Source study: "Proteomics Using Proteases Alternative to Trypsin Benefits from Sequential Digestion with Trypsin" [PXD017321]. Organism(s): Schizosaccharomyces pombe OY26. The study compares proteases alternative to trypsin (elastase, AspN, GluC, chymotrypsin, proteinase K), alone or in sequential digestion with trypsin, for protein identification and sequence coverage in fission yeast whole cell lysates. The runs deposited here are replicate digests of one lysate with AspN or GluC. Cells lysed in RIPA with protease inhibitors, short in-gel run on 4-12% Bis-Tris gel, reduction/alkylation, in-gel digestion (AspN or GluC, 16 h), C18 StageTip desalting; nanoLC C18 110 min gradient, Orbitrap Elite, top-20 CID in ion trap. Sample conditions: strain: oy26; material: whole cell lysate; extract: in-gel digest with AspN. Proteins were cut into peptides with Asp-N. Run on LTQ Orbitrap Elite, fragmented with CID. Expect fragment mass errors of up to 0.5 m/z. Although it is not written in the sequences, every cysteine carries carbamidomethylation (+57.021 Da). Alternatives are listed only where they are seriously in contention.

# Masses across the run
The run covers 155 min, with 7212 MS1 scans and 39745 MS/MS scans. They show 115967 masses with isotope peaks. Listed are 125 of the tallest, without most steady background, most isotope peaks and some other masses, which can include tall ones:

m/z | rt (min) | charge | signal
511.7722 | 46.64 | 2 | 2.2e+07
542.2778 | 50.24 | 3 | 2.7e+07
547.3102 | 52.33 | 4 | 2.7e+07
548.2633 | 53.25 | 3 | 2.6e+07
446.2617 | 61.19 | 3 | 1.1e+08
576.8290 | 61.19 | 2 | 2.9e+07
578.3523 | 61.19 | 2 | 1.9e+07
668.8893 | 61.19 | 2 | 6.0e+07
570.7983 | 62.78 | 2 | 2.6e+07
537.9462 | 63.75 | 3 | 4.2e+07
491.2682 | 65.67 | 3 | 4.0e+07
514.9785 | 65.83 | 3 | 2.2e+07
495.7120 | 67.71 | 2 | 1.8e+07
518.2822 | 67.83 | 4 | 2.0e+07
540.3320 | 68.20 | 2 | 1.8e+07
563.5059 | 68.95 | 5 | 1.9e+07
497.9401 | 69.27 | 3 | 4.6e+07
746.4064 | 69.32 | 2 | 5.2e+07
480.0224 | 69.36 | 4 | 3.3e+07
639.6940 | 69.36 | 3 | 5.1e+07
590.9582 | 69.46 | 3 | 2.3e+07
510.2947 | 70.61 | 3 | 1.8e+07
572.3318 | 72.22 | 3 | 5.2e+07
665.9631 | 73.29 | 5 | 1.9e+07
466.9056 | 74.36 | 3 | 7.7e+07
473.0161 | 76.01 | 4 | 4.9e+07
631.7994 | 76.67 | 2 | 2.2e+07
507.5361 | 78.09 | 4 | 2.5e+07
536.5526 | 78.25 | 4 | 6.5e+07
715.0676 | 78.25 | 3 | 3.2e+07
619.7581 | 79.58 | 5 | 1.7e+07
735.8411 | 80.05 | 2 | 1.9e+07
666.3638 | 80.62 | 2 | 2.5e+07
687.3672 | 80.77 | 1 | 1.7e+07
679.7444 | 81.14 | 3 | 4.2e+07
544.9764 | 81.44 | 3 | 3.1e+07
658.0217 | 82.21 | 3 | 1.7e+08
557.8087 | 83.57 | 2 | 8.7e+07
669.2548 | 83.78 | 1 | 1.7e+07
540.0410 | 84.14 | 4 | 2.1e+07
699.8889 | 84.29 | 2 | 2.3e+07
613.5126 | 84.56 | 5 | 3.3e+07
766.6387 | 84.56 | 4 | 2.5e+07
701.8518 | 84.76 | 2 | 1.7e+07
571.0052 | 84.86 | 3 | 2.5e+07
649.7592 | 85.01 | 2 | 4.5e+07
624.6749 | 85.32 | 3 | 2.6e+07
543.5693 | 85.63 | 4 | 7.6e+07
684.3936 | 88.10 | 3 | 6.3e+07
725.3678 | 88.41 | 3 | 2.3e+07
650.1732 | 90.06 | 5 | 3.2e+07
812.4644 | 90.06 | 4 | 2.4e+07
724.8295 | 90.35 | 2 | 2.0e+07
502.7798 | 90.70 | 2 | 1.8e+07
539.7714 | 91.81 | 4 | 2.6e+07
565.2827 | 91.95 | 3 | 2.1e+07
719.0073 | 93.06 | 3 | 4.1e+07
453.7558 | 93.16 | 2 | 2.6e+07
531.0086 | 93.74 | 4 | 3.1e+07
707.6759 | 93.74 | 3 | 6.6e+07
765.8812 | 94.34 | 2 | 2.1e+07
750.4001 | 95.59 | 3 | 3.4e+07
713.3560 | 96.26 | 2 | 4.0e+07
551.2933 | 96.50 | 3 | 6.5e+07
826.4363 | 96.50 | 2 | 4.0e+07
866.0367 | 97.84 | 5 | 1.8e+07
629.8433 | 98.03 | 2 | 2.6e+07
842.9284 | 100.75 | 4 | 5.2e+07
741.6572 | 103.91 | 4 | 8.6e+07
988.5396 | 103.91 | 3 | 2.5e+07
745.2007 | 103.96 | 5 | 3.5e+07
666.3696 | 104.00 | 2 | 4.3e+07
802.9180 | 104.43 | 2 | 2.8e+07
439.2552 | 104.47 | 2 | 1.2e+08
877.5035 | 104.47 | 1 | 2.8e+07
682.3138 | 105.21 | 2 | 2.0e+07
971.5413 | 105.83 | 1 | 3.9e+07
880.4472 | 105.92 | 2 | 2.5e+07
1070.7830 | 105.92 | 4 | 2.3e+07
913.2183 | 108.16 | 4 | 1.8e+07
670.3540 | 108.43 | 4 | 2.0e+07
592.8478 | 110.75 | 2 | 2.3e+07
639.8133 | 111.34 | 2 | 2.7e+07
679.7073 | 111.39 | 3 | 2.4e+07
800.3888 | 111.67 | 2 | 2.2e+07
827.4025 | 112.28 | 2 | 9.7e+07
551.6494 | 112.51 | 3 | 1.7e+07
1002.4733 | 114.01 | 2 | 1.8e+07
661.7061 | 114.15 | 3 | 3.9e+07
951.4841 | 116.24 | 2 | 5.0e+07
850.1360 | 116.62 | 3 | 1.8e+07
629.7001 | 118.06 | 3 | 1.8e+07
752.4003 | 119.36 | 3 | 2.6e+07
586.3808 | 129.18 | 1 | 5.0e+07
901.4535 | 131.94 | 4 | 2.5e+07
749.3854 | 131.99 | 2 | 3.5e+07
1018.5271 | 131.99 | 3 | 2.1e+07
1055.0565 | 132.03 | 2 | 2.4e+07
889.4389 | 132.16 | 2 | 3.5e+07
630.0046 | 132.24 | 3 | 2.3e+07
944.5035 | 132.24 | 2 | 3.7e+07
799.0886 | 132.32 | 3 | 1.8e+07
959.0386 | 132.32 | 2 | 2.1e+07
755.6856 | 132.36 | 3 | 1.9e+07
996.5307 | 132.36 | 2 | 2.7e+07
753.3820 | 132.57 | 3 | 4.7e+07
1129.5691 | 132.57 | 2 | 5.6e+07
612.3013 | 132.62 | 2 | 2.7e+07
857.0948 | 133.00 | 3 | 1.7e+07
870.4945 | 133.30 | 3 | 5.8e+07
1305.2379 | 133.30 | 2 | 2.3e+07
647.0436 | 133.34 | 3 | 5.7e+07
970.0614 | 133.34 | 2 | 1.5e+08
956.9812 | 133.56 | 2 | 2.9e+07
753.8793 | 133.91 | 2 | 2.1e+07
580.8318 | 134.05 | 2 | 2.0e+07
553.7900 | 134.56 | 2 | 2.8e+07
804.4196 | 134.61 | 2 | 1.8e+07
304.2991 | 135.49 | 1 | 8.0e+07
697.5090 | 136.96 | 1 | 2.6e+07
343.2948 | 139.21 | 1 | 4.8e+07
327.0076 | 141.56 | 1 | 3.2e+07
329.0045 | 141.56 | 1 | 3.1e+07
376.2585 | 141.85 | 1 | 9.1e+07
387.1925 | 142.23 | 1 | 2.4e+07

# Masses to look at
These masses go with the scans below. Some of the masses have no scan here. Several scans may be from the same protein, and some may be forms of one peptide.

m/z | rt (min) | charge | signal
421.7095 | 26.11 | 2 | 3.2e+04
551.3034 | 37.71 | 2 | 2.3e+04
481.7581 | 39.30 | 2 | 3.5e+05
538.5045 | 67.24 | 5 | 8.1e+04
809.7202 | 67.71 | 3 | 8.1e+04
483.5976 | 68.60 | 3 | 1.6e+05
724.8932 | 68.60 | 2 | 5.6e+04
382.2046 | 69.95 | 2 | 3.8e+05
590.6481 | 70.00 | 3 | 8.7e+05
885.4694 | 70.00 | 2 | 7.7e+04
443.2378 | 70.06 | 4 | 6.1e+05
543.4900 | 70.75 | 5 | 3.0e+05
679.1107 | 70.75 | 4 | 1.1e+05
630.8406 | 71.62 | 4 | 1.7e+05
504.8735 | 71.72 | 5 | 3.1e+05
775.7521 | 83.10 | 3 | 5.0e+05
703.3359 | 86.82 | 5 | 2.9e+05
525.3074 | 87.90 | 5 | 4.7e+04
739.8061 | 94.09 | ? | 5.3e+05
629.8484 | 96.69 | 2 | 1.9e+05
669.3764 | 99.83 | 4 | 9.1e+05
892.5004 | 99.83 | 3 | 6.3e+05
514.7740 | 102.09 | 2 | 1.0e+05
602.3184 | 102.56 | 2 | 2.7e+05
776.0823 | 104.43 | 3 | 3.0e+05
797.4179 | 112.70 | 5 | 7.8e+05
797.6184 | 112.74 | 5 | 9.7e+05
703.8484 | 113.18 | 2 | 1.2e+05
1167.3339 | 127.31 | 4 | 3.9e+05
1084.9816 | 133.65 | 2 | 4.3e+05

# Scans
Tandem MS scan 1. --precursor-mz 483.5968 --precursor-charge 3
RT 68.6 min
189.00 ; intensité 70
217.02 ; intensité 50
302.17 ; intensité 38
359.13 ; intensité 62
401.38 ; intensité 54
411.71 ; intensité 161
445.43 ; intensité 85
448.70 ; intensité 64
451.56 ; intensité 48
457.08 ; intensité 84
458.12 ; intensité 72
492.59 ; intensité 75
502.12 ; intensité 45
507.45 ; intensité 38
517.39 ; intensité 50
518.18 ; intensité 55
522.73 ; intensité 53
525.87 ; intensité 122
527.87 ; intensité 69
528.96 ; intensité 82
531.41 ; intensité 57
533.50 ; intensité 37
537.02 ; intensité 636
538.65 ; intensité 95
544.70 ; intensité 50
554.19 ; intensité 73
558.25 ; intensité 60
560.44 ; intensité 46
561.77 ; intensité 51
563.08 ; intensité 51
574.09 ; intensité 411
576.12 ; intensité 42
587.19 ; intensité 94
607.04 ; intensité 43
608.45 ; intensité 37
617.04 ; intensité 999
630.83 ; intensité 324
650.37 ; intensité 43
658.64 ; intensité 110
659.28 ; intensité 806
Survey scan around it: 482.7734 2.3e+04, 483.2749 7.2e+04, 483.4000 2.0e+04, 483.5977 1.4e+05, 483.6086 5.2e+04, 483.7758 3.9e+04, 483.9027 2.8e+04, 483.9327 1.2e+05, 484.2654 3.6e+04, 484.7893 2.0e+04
Call: DTCGTLGLAAKTLK [90%]
Peak labels: 560.44 -> y5, 537.02 -> y11^2+, 617.04 -> y12^2+, 411.71 -> y12^3+, 217.02 -> b2, 658.64 -> y13-18^2+, 359.13 -> b3-18, 445.43 -> b9^2+ or y13^3+

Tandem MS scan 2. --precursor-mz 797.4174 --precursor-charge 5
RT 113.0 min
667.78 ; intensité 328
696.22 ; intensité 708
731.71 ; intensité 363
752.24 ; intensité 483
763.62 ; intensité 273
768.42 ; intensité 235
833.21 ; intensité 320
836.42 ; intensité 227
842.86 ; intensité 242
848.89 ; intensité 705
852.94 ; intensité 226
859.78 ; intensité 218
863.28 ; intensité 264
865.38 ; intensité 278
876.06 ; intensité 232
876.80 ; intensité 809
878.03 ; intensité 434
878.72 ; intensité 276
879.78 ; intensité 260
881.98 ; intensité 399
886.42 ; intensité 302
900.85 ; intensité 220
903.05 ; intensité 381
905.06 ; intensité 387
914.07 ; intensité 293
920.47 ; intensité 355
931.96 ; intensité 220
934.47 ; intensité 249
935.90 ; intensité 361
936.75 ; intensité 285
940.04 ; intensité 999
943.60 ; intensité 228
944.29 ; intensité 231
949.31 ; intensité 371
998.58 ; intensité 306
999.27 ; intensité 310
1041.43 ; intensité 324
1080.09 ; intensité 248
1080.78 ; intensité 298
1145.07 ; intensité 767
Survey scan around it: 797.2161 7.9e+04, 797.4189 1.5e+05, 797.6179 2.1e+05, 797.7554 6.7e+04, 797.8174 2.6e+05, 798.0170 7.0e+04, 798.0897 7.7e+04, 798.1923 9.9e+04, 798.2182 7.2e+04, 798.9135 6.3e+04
Call: DKPRSELSEIELARLEEYEFSAGPLSVLQQAVKNH [90%]
Peak labels: 900.85 -> y24^3+, 943.60 -> y25^3+, 998.58 -> b17^2+, 1080.09 -> b18^2+, 1145.07 -> b19^2+, 763.62 -> b19^3+, 865.38 -> b22^3+

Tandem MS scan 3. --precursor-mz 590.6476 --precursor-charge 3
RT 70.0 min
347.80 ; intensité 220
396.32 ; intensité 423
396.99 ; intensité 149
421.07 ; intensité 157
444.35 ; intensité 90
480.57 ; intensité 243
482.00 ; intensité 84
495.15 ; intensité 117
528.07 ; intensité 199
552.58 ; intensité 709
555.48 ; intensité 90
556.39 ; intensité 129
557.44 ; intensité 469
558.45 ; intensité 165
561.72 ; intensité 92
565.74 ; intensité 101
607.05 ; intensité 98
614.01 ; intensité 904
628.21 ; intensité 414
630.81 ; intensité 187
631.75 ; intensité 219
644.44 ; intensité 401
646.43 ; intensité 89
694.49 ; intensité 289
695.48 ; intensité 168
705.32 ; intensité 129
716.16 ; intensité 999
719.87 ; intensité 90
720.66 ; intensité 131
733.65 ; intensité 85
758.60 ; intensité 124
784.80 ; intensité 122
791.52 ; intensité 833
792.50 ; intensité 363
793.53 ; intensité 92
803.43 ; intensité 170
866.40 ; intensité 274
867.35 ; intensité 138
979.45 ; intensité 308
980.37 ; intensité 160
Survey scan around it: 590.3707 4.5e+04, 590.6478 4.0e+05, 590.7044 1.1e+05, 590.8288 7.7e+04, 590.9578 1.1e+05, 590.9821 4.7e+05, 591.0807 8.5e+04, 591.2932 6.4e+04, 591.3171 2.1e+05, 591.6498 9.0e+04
Call: DSEYRTNIPHIRVIG [99%]
Peak labels: 444.35 -> y4, 557.44 -> y5, 694.49 -> y6, 347.80 -> y6^2+, 396.32 -> y7^2+, 719.87 -> y12^2+, 784.80 -> y13^2+, 552.58 -> y14^3+, 495.15 -> b4, 866.40 -> b7, 979.45 -> b8, 791.52 -> y7 or b13^2+, 558.45 -> y5 iso1, 695.48 -> y6 iso1, 867.35 -> b7 iso1, 980.37 -> b8 iso1

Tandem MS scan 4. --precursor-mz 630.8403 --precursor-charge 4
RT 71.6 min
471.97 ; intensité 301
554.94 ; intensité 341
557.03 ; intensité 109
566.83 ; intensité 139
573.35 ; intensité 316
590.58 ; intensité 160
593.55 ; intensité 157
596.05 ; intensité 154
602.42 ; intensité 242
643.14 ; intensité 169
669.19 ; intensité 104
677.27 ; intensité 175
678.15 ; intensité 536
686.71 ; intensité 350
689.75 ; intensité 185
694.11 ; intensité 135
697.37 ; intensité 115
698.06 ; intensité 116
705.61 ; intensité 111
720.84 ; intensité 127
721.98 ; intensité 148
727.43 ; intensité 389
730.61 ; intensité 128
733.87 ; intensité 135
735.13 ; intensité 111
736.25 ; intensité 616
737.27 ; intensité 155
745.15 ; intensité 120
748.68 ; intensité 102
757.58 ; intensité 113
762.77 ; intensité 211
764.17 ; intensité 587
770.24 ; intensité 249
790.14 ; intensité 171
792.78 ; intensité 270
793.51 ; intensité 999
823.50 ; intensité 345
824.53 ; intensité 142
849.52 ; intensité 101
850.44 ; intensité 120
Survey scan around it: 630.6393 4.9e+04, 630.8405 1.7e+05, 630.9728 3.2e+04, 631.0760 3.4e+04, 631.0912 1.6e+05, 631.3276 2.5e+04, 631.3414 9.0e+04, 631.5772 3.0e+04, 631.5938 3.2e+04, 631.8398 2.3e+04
Call: DTKRRGIDVSGVSVNLSQMMKAK [90%]
Peak labels: 823.50 -> y7, 790.14 -> y15^2+, 471.97 -> b8^2+, 593.55 -> b11^2+, 643.14 -> b12^2+, 686.71 -> b13^2+, 849.52 -> b16^2+, 736.25 -> y6 or b14^2+, 824.53 -> y7 iso1

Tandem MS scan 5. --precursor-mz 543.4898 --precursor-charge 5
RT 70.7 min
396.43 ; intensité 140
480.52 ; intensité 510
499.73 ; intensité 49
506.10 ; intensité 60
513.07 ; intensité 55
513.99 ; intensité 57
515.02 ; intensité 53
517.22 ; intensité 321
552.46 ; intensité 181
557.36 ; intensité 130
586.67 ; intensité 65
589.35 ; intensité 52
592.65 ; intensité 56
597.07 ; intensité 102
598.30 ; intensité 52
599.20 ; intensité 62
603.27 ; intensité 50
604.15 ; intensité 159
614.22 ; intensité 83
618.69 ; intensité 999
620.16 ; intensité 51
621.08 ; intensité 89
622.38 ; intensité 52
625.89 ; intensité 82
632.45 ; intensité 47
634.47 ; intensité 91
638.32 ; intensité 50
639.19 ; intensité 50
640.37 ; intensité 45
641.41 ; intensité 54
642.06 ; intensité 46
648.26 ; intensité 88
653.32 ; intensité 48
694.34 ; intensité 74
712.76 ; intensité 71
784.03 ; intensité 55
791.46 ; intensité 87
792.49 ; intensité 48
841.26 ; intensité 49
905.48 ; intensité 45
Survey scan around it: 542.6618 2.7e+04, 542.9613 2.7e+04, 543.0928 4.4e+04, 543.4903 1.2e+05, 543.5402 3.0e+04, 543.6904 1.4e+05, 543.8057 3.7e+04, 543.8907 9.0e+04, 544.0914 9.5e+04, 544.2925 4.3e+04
Relative to scan 3, this peptide measures about 943.49 Da heavier. Recurring here: that scan's y5, y6, y7^2+ and y14^3+.
Call: DKSNRVIMDSEYRTNIPHIRVIG [90%]
Peak labels: 557.36 -> y5, 694.34 -> y6, 791.46 -> y7, 396.43 -> y7^2+, 552.46 -> y14^3+, 634.47 -> y16^3+, 905.48 -> b15^2+, 604.15 -> b15^3+, 480.52 -> y12^3+ or b12^3+, 792.49 -> y7 iso1

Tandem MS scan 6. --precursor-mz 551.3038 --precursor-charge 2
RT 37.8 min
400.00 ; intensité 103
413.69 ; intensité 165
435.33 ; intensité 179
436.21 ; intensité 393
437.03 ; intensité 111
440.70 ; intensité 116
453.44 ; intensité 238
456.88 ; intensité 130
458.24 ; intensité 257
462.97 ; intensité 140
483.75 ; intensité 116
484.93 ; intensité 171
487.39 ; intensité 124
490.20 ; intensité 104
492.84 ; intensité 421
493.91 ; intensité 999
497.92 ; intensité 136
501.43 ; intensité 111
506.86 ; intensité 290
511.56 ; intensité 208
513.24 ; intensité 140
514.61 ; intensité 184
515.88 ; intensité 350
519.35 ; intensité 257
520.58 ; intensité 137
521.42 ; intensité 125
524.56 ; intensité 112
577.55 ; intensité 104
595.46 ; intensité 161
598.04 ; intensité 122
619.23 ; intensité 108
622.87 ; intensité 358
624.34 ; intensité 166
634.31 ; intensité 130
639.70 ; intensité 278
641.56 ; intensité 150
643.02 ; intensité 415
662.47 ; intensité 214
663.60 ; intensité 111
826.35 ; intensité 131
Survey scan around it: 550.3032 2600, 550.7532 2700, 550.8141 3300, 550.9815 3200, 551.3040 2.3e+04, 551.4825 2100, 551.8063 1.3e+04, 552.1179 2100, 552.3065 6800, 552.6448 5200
Call: DAGGAKRATAIA [40%]; else DAGGAKRATALA [15%]
Mass alone cannot separate the I and L versions.
Peak labels for the leading candidate: 493.91 -> y11^2+

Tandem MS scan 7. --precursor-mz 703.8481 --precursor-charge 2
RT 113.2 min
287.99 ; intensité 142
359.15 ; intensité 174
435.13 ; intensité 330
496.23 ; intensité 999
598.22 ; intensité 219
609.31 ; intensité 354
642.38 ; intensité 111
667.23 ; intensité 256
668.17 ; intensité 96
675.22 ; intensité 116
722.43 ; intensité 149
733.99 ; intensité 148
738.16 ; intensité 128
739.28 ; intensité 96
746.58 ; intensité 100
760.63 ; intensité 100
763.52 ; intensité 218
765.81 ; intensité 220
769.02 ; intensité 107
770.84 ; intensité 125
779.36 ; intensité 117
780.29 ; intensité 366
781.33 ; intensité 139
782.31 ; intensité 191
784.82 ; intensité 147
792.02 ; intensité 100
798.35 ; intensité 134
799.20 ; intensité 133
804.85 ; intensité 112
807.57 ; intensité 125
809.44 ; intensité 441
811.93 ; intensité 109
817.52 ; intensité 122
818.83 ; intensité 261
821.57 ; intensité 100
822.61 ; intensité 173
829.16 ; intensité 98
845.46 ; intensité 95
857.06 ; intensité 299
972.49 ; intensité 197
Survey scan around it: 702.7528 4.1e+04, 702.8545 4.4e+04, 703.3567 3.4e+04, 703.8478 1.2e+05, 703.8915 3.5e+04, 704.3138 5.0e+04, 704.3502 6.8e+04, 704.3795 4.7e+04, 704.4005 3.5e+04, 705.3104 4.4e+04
Call: (+42.01)-MNFYSLLPSRH [99%]
Peak labels: 496.23 -> y4, 609.31 -> y5, 722.43 -> y6, 809.44 -> y7, 972.49 -> y8, 287.99 -> b2, 435.13 -> b3, 598.22 -> b4, 798.35 -> b6, 667.23 -> b5-18, 780.29 -> b6-18

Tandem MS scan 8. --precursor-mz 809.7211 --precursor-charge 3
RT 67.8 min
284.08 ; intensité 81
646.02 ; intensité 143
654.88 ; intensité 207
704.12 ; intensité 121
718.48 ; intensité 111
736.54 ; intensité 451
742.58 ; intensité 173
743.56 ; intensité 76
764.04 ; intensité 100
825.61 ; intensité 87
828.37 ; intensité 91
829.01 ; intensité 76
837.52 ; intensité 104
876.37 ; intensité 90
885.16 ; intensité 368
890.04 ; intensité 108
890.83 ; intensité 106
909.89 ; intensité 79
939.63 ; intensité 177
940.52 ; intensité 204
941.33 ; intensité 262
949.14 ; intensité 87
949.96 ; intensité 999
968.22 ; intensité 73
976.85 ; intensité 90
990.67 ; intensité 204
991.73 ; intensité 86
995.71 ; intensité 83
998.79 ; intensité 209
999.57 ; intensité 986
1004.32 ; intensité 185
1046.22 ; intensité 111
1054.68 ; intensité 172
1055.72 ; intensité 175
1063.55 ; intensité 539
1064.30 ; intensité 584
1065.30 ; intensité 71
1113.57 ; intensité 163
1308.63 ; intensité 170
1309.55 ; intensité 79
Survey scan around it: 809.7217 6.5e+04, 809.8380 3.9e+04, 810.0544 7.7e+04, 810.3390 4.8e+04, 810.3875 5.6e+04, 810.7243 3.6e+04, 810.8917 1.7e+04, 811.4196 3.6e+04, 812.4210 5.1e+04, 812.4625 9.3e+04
Call: DSVEVEIENMKNNKRETYQT [90%]
Peak labels: 764.04 -> y12^2+, 828.37 -> y13^2+, 885.16 -> y14^2+, 1063.55 -> y17^2+, 742.58 -> y18^3+, 940.52 -> y15-18^2+, 1054.68 -> y17-18^2+, 736.54 -> y18-18^3+, 284.08 -> b3-18

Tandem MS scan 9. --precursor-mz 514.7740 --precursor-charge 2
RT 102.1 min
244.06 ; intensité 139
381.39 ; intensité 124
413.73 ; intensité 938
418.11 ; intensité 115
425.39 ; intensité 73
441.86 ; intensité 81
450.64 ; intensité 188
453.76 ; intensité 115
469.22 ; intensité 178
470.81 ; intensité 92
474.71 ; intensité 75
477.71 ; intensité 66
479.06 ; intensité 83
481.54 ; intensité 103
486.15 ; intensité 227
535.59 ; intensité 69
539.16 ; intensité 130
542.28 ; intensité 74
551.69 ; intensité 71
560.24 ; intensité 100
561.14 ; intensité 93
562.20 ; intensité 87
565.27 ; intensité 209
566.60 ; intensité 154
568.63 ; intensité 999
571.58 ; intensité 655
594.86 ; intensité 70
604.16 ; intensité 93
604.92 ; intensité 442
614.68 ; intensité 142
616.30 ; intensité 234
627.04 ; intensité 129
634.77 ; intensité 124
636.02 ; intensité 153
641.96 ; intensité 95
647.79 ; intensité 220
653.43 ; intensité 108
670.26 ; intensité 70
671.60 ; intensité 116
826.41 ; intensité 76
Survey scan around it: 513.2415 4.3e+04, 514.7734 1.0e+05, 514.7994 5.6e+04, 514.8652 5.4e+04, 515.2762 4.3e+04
Call: DSPLFTVLH [90%]
Peak labels: 469.22 -> y4, 616.30 -> y5, 826.41 -> y7, 413.73 -> y7^2+, 560.24 -> b5, 542.28 -> b5-18

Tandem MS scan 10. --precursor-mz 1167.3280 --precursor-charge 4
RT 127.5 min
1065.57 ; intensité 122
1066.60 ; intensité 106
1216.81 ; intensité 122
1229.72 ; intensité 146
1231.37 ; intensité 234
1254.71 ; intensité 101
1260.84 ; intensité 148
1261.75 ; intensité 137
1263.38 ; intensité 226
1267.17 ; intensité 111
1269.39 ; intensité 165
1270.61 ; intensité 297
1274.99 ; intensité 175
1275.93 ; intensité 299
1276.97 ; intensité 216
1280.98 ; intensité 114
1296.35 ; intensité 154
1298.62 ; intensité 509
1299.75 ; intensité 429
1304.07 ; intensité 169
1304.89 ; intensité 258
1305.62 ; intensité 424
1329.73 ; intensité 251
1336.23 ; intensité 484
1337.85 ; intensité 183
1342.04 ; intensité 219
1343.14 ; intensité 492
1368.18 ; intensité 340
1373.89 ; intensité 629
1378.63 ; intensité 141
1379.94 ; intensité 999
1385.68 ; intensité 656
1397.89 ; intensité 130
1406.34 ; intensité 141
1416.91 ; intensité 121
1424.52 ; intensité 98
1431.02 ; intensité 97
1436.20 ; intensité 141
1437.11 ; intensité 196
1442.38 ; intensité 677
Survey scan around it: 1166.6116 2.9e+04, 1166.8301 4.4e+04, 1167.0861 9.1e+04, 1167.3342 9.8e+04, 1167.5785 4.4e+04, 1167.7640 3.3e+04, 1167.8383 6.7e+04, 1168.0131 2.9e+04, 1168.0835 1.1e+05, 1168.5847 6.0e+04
Call: unidentified

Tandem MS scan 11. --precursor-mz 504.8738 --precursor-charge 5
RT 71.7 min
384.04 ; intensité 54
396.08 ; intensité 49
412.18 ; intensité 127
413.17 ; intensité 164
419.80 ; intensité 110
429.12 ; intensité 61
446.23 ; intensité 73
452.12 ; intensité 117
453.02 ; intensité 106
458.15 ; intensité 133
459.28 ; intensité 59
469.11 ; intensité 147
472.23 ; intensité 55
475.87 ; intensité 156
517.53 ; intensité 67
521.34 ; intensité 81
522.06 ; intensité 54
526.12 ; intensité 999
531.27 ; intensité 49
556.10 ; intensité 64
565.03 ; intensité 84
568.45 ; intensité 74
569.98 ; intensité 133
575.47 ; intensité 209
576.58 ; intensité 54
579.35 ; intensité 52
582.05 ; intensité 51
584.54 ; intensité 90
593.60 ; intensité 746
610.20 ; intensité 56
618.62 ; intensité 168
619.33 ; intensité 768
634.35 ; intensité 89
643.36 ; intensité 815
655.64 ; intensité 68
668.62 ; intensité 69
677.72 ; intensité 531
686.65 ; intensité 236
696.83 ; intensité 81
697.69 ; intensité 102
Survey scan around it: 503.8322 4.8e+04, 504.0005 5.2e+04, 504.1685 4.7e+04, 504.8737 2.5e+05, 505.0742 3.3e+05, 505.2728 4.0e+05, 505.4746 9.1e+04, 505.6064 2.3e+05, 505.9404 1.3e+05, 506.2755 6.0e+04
Call: DTKRRGIDVSGVSVNLSQMMKAK [90%]
Peak labels: 526.12 -> y9^2+, 575.47 -> y10^2+, 413.17 -> y11^3+, 696.83 -> y13^2+, 565.03 -> b10^2+, 593.60 -> b11^2+, 686.65 -> b13^2+, 584.54 -> b11-18^2+

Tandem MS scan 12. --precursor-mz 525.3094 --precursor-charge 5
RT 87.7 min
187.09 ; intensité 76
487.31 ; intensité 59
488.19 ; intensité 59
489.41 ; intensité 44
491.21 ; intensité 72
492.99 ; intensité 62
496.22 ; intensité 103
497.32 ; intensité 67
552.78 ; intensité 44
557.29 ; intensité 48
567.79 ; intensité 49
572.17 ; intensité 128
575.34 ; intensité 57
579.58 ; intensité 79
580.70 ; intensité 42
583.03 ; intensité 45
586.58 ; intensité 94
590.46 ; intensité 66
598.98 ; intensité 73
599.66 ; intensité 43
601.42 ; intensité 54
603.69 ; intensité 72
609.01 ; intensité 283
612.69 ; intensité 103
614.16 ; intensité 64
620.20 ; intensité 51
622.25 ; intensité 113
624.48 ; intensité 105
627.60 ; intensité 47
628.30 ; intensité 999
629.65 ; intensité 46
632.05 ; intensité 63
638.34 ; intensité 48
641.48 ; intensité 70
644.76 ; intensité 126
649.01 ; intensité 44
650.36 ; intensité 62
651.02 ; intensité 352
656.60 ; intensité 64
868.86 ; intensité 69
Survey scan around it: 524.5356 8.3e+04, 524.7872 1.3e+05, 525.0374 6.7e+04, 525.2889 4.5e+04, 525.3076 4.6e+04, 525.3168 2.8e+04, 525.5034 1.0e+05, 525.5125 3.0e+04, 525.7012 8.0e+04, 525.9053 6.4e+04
Call: none found

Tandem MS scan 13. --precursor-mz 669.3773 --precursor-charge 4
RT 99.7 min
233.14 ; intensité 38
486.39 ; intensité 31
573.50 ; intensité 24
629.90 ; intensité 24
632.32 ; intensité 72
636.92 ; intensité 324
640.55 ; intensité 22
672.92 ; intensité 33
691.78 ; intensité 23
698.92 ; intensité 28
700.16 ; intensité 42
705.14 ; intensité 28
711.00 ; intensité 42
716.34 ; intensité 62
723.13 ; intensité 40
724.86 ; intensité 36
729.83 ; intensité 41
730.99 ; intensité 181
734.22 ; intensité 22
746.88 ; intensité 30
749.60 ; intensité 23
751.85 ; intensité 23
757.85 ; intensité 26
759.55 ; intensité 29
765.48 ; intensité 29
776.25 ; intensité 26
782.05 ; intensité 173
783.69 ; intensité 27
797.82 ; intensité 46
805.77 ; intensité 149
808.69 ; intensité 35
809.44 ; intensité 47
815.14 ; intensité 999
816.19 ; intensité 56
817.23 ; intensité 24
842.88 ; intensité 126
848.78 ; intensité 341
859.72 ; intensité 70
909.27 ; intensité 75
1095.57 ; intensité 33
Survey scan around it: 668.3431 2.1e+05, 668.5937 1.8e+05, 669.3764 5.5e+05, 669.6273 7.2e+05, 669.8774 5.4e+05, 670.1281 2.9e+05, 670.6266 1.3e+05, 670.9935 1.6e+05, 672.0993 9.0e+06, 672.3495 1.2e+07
Call: DQTIKAKNFIIATGSEVKPFPGVTI [90%]
Peak labels: 233.14 -> y2, 486.39 -> y5, 815.14 -> y16^2+, 636.92 -> b11^2+, 723.13 -> b13^2+, 859.72 -> b16^2+, 909.27 -> b17^2+, 782.05 -> b22^3+, 848.78 -> b24^3+, 842.88 -> b24-18^3+ or b24-17^3+

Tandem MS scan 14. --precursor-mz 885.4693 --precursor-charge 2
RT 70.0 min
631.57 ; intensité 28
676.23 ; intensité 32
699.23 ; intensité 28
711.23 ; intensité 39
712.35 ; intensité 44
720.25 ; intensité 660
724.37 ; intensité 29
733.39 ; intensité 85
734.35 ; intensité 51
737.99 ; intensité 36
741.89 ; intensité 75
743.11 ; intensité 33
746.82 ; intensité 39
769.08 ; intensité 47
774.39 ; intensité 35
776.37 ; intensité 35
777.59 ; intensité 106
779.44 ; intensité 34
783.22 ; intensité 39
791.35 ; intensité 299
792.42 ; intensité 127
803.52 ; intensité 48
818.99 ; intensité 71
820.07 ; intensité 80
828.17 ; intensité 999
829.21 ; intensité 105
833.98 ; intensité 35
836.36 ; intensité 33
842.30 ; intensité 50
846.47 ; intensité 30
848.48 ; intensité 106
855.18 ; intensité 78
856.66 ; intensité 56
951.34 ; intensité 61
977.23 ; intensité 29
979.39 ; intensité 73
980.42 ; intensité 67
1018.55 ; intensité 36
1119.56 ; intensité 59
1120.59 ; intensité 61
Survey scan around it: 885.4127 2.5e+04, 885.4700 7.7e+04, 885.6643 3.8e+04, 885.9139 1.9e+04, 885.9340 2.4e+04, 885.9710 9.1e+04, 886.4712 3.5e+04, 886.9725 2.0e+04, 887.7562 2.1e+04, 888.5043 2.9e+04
Call: DSEYRTNIPHIRVIG [90%]
Peak labels: 791.35 -> y7, 1018.55 -> y9, 1119.56 -> y10, 720.25 -> y12^2+, 828.17 -> y14^2+, 979.39 -> b8, 774.39 -> y7-17, 724.37 -> a6, 792.42 -> y7 iso1

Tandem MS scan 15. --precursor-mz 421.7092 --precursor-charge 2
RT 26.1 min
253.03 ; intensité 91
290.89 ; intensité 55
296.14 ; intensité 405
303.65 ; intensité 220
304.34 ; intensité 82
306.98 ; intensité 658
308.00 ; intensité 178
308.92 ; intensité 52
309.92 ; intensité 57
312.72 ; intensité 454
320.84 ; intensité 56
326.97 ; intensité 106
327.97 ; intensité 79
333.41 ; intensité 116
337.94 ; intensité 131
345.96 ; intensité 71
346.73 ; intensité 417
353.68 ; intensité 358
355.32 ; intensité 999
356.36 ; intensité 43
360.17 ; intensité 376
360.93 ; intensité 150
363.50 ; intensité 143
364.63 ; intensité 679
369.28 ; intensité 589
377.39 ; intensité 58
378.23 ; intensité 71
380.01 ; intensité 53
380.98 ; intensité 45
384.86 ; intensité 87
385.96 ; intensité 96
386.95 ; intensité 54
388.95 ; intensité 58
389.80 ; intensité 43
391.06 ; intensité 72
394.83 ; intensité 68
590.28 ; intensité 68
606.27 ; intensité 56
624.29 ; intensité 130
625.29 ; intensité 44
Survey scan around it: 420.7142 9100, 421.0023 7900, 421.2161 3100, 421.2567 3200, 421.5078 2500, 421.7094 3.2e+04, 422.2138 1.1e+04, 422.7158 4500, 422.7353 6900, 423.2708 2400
Call: DHRNTIS [65%]
Peak labels: 590.28 -> y5, 296.14 -> y5^2+, 364.63 -> y6^2+, 253.03 -> b2, 624.29 -> b5, 312.72 -> b5^2+, 369.28 -> b6^2+, 391.06 -> b3-18, 606.27 -> b5-18, 625.29 -> b5 iso1

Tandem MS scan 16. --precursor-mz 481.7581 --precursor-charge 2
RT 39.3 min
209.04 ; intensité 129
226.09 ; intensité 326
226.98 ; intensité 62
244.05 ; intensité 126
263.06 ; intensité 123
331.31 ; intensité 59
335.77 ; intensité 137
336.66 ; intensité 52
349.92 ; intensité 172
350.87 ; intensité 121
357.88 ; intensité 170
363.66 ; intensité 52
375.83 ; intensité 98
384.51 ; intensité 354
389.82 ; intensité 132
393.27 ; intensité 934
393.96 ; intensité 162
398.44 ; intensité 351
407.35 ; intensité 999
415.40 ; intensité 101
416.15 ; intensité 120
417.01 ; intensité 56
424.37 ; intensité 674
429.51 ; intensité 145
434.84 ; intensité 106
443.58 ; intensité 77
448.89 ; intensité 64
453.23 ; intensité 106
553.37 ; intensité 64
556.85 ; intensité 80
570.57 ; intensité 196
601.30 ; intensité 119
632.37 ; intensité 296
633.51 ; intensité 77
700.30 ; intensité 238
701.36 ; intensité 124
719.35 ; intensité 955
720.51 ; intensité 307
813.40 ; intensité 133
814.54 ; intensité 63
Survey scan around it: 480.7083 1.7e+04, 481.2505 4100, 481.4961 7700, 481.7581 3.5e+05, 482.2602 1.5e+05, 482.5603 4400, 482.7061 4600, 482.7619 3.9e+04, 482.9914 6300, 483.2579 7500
Call: DKSNRVIM [99%]
Peak labels: 263.06 -> y2, 632.37 -> y5, 719.35 -> y6, 424.37 -> y7^2+, 244.05 -> b2, 601.30 -> b5, 700.30 -> b6, 813.40 -> b7, 407.35 -> b7^2+, 226.09 -> b2-18, 633.51 -> y5 iso1, 720.51 -> y6 iso1, 814.54 -> b7 iso1

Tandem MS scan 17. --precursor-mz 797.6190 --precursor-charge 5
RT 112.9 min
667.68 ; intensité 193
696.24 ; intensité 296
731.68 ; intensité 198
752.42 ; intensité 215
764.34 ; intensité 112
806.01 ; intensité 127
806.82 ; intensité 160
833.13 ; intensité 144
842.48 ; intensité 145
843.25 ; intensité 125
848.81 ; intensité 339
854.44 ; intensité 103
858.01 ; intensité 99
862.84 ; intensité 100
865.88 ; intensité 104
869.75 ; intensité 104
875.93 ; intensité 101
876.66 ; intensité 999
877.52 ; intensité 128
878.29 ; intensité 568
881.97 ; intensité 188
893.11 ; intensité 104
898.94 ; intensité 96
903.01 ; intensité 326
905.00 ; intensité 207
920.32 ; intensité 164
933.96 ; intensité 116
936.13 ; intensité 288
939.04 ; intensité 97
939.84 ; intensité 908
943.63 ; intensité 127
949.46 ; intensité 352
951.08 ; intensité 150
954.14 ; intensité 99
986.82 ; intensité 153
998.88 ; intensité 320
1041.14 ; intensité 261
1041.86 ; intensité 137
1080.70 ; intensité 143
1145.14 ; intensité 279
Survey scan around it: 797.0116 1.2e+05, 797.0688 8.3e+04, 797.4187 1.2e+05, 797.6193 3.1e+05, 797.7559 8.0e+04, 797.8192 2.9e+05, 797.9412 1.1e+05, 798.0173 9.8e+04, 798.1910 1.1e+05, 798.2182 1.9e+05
Call: DKPRSELSEIELARLEEYEFSAGPLSVLQQAVKNH isolated at M+1 [85%]
Peak labels: 848.81 -> y16^2+, 869.75 -> b15^2+, 933.96 -> b16^2+, 998.88 -> b17^2+, 696.24 -> y6 or b6-17

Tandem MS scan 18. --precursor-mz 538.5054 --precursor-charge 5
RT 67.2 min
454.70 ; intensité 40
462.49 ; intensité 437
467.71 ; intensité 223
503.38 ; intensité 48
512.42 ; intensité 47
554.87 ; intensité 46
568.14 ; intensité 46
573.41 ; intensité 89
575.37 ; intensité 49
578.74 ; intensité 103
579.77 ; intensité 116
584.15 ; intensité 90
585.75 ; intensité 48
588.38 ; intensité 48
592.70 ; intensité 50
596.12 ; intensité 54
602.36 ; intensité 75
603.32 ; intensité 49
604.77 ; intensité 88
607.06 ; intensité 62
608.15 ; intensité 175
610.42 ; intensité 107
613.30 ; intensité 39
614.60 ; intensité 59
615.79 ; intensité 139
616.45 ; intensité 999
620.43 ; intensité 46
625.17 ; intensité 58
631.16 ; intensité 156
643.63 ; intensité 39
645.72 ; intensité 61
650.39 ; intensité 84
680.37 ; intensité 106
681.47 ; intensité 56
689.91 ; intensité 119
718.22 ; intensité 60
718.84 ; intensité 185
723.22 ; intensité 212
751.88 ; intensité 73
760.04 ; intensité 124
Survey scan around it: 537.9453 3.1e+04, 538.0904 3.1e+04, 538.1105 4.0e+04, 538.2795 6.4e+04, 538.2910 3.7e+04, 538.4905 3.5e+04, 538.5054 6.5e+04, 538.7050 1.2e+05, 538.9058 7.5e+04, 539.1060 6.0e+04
Call: PLIIVSGYPSSGKTTRSNELKKALE [75%]
Peak labels: 588.38 -> y5, 616.45 -> y17^3+, 680.37 -> b7, 650.39 -> b13^2+, 681.47 -> b7 iso1

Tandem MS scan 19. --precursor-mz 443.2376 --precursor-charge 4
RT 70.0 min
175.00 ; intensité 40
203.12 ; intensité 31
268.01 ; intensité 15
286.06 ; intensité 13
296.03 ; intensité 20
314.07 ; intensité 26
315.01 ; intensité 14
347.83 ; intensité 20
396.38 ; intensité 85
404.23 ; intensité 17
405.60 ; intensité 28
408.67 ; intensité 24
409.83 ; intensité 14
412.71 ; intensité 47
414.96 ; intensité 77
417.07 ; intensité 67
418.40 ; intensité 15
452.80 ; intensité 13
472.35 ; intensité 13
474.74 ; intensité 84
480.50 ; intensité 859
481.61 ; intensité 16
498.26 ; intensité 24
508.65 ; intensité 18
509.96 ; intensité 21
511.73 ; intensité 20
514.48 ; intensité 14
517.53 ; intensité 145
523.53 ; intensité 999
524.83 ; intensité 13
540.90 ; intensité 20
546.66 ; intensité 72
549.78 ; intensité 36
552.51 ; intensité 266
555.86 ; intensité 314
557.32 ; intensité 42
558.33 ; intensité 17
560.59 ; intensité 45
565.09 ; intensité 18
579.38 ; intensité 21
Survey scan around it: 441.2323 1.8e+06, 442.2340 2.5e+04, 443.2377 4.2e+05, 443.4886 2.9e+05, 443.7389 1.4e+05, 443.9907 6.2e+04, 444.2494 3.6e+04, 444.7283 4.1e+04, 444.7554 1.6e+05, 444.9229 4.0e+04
Same neutral mass as scan 3, in a different charge state and at about the same time. The peaks in common include that scan's y5, y7^2+ and y14^3+.
Call: DSEYRTNIPHIRVIG [99%]
Peak labels: 557.32 -> y5, 396.38 -> y7^2+, 509.96 -> y9^2+, 560.59 -> y10^2+, 480.50 -> y12^3+, 523.53 -> y13^3+, 552.51 -> y14^3+, 203.12 -> b2, 517.53 -> y13-18^3+, 314.07 -> b3-18, 175.00 -> a2, 474.74 -> y12-17^3+ or y12-18^3+, 558.33 -> y5 iso1

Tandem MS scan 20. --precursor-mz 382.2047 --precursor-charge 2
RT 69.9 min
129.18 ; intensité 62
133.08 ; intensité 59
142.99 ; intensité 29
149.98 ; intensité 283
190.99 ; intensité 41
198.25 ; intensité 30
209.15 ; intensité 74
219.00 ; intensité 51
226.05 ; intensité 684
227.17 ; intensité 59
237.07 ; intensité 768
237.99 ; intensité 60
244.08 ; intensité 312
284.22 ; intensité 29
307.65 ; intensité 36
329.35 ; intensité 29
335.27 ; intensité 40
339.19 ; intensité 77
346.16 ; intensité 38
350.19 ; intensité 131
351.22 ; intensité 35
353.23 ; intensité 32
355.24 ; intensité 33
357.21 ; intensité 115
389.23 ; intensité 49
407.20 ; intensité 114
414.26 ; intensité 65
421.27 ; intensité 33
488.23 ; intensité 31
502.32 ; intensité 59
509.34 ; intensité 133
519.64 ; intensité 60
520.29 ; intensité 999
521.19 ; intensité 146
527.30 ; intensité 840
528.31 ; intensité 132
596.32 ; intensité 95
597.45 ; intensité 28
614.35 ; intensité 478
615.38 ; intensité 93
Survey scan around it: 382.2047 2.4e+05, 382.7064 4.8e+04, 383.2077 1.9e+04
Call: DKLGISM [99%]
Peak labels: 149.98 -> y1, 237.07 -> y2, 350.19 -> y3, 407.20 -> y4, 520.29 -> y5, 244.08 -> b2, 357.21 -> b3, 414.26 -> b4, 527.30 -> b5, 614.35 -> b6, 219.00 -> y2-18, 389.23 -> y4-18, 502.32 -> y5-18, 226.05 -> b2-18, 339.19 -> b3-18, 509.34 -> b5-18, 596.32 -> b6-18, 329.35 -> a3, 351.22 -> y3 iso1, 521.19 -> y5 iso1, 528.31 -> b5 iso1, 615.38 -> b6 iso1

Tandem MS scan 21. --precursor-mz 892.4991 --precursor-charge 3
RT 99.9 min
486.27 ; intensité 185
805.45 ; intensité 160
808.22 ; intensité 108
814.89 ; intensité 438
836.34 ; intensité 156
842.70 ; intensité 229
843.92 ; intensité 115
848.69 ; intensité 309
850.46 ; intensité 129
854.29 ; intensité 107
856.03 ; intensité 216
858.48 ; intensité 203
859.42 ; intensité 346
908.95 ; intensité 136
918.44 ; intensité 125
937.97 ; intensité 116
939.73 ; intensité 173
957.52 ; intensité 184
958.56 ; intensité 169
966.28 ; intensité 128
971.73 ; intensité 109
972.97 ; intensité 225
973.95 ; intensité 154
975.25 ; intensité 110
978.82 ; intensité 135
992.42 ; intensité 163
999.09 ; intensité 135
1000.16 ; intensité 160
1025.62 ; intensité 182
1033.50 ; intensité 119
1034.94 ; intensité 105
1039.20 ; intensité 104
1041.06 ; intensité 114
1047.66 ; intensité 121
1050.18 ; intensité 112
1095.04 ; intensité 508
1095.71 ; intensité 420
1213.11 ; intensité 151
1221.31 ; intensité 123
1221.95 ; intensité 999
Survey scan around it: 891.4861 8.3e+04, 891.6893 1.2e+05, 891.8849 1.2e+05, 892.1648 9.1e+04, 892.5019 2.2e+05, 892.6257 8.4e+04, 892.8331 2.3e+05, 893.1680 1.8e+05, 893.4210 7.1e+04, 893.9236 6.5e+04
Call: DQTIKAKNFIIATGSEVKPFPGVTI isolated at M+1 [90%]
Peak labels: 486.27 -> y5, 858.48 -> y8, 957.52 -> y9, 859.42 -> b16^2+, 908.95 -> b17^2+, 972.97 -> b18^2+, 1095.04 -> b20^2+, 1221.95 -> b23^2+, 848.69 -> b24^3+, 850.46 -> b16-18^2+, 814.89 -> y16^2+ or b23^3+

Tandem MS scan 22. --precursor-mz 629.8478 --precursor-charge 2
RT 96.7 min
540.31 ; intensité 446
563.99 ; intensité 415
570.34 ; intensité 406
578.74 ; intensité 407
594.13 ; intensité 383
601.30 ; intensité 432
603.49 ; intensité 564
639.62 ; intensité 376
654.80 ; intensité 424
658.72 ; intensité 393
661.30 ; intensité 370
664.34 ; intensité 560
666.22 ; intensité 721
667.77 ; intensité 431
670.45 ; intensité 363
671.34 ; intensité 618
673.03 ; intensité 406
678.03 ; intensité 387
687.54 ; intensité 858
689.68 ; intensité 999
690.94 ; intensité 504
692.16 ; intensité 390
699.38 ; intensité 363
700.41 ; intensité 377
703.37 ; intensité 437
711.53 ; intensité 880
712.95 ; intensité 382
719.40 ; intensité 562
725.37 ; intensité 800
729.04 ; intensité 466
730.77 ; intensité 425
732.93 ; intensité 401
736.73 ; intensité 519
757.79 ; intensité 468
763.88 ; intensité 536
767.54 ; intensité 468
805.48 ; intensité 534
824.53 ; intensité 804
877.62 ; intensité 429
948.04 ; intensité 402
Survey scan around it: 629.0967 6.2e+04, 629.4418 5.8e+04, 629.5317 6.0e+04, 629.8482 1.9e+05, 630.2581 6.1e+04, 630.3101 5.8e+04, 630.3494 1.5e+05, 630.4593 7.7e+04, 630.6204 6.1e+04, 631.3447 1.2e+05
Call: DGLVKVIVDAET [90%]
Peak labels: 725.37 -> b7, 824.53 -> b8

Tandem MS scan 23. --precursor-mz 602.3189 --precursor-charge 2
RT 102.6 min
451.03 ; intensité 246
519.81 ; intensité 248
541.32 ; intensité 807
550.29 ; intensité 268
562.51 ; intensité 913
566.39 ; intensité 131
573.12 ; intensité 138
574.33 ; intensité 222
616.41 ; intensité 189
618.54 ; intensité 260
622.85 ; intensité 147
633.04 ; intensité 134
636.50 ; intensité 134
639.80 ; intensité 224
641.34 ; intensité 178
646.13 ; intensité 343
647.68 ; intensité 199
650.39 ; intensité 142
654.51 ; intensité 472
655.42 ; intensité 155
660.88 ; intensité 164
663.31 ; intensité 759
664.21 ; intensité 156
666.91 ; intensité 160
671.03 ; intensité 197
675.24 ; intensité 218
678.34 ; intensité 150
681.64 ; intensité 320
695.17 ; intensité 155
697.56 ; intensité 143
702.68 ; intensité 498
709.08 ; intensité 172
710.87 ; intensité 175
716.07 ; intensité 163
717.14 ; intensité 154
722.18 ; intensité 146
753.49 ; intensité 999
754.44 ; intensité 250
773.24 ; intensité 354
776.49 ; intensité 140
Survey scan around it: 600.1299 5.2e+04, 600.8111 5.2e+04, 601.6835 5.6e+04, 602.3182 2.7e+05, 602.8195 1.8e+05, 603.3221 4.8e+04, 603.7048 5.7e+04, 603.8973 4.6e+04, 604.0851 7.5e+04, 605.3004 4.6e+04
Call: DKLAILVDDMA [90%]
Peak labels: 550.29 -> y5, 663.31 -> y6, 776.49 -> y7, 541.32 -> b5, 654.51 -> b6, 753.49 -> b7, 655.42 -> b6 iso1, 664.21 -> y6 iso1, 754.44 -> b7 iso1

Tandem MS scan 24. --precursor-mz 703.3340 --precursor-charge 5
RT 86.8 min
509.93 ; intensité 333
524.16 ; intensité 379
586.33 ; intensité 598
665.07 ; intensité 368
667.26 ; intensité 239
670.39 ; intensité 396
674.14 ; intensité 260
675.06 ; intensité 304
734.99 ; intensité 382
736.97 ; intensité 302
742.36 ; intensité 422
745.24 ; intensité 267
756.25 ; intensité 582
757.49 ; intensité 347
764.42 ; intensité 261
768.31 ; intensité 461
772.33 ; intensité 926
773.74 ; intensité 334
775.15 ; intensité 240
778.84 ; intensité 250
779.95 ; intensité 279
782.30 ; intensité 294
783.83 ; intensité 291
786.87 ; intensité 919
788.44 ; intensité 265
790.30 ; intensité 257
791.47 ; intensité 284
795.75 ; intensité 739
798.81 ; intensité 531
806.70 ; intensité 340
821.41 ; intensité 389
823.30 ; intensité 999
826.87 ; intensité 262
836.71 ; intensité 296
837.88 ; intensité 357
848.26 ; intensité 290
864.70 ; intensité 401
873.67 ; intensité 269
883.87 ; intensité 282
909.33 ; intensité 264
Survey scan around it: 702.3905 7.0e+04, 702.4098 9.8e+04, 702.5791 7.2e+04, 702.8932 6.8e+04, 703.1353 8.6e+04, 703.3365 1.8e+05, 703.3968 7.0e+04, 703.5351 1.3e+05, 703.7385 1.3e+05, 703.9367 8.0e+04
Call: DVARVCHAHPTLSEATKEAMMAAWCGKSIHF isolated at M+1 [75%]
Peak labels: 848.26 -> y7, 883.87 -> y15^2+, 909.33 -> b8, 873.67 -> b16^2+, 826.87 -> b23^3+

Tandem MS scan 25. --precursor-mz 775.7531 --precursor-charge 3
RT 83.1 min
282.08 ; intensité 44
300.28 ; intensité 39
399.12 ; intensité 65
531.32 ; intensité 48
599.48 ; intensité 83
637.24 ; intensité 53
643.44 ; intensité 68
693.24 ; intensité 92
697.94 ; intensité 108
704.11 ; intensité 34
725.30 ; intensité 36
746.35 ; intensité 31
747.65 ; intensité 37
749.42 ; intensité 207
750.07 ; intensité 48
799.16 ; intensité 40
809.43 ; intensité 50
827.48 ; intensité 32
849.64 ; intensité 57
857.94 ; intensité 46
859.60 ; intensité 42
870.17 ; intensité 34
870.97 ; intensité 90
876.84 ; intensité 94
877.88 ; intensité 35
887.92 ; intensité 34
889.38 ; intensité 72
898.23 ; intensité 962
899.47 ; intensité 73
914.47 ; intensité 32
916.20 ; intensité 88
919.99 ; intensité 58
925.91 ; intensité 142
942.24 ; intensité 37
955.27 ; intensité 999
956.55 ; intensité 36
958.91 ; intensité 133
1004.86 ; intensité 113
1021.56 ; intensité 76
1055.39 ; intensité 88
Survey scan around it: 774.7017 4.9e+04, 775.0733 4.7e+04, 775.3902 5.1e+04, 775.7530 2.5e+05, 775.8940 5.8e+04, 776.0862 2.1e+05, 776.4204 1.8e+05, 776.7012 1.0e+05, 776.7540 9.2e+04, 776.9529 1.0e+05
Call: DTTVNPTVIVSPDAGGAKRATALA [90%]
Peak labels: 643.44 -> y14^2+, 693.24 -> y15^2+, 749.42 -> y16^2+, 799.16 -> y17^2+, 849.64 -> y18^2+, 898.23 -> y19^2+, 955.27 -> y20^2+, 1004.86 -> y21^2+, 1055.39 -> y22^2+, 531.32 -> b5, 399.12 -> b4-18, 599.48 -> y19^3+ or y13^2+

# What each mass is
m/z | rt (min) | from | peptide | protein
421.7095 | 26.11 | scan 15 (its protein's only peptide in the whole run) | DHRNTIS (uncertain) | erg7, if the peptide is right (rests on one peptide)
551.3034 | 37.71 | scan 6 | DAGGAKRATAIA (only a guess) | SPCC1620.06c (or a close relative), if the peptide is right
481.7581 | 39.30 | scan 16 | DKSNRVIM | dld1
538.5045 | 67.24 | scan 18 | PLIIVSGYPSSGKTTRSNELKKALE (uncertain) | kti12, if the peptide is right
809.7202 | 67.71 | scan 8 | DSVEVEIENMKNNKRETYQT | dld1
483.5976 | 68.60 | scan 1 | DTCGTLGLAAKTLK | SPCC1620.06c
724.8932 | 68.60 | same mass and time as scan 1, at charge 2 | DTCGTLGLAAKTLK | SPCC1620.06c
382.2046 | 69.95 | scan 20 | DKLGISM | dld1
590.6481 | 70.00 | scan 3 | DSEYRTNIPHIRVIG | dld1
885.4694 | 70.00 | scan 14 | DSEYRTNIPHIRVIG | dld1
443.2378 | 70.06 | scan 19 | DSEYRTNIPHIRVIG | dld1
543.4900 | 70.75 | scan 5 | DKSNRVIMDSEYRTNIPHIRVIG | dld1
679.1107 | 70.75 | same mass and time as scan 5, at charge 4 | DKSNRVIMDSEYRTNIPHIRVIG | dld1
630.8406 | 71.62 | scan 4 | DTKRRGIDVSGVSVNLSQMMKAK | dld1
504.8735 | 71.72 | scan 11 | DTKRRGIDVSGVSVNLSQMMKAK | dld1
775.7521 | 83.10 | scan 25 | DTTVNPTVIVSPDAGGAKRATALA | SPCC1620.06c
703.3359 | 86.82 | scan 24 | DVARVCHAHPTLSEATKEAMMAAWCGKSIHF isolated at M+1 (uncertain) | dld1, if the peptide is right
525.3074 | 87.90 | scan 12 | unknown | -
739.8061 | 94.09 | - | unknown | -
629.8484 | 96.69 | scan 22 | DGLVKVIVDAET | dld1
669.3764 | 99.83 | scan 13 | DQTIKAKNFIIATGSEVKPFPGVTI | dld1
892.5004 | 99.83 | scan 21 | DQTIKAKNFIIATGSEVKPFPGVTI isolated at M+1 | dld1
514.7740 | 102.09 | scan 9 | DSPLFTVLH | kti12
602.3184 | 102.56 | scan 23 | DKLAILVDDMA | SPCC1620.06c
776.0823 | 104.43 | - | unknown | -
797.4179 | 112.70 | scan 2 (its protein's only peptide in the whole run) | DKPRSELSEIELARLEEYEFSAGPLSVLQQAVKNH | smd2 (rests on one peptide)
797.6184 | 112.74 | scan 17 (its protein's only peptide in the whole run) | DKPRSELSEIELARLEEYEFSAGPLSVLQQAVKNH isolated at M+1 | smd2 (rests on one peptide)
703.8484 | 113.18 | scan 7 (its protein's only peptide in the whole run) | (+42.01)-MNFYSLLPSRH | abp2 (rests on one peptide)
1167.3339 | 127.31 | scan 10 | unknown | -
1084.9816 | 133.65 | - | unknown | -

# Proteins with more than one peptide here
- Scans 1, 23 and 25: 3 peptides of Ribose-phosphate pyrophosphokinase 2 (SPCC1620.06c, O94413). These scans cover residues 162-185 and 216-240 of its 321 residues. Scan 6 may belong here too.
- Scans 3, 4, 5, 8, 11, 13, 14, 16, 19, 20, 21 and 22: 8 peptides of Dihydrolipoyl dehydrogenase, mitochondrial (dld1, O00087). These scans cover residues 108-130, 175-199, 289-308, 327-356 and 438-449 of its 511 residues. Scan 24 may belong here too.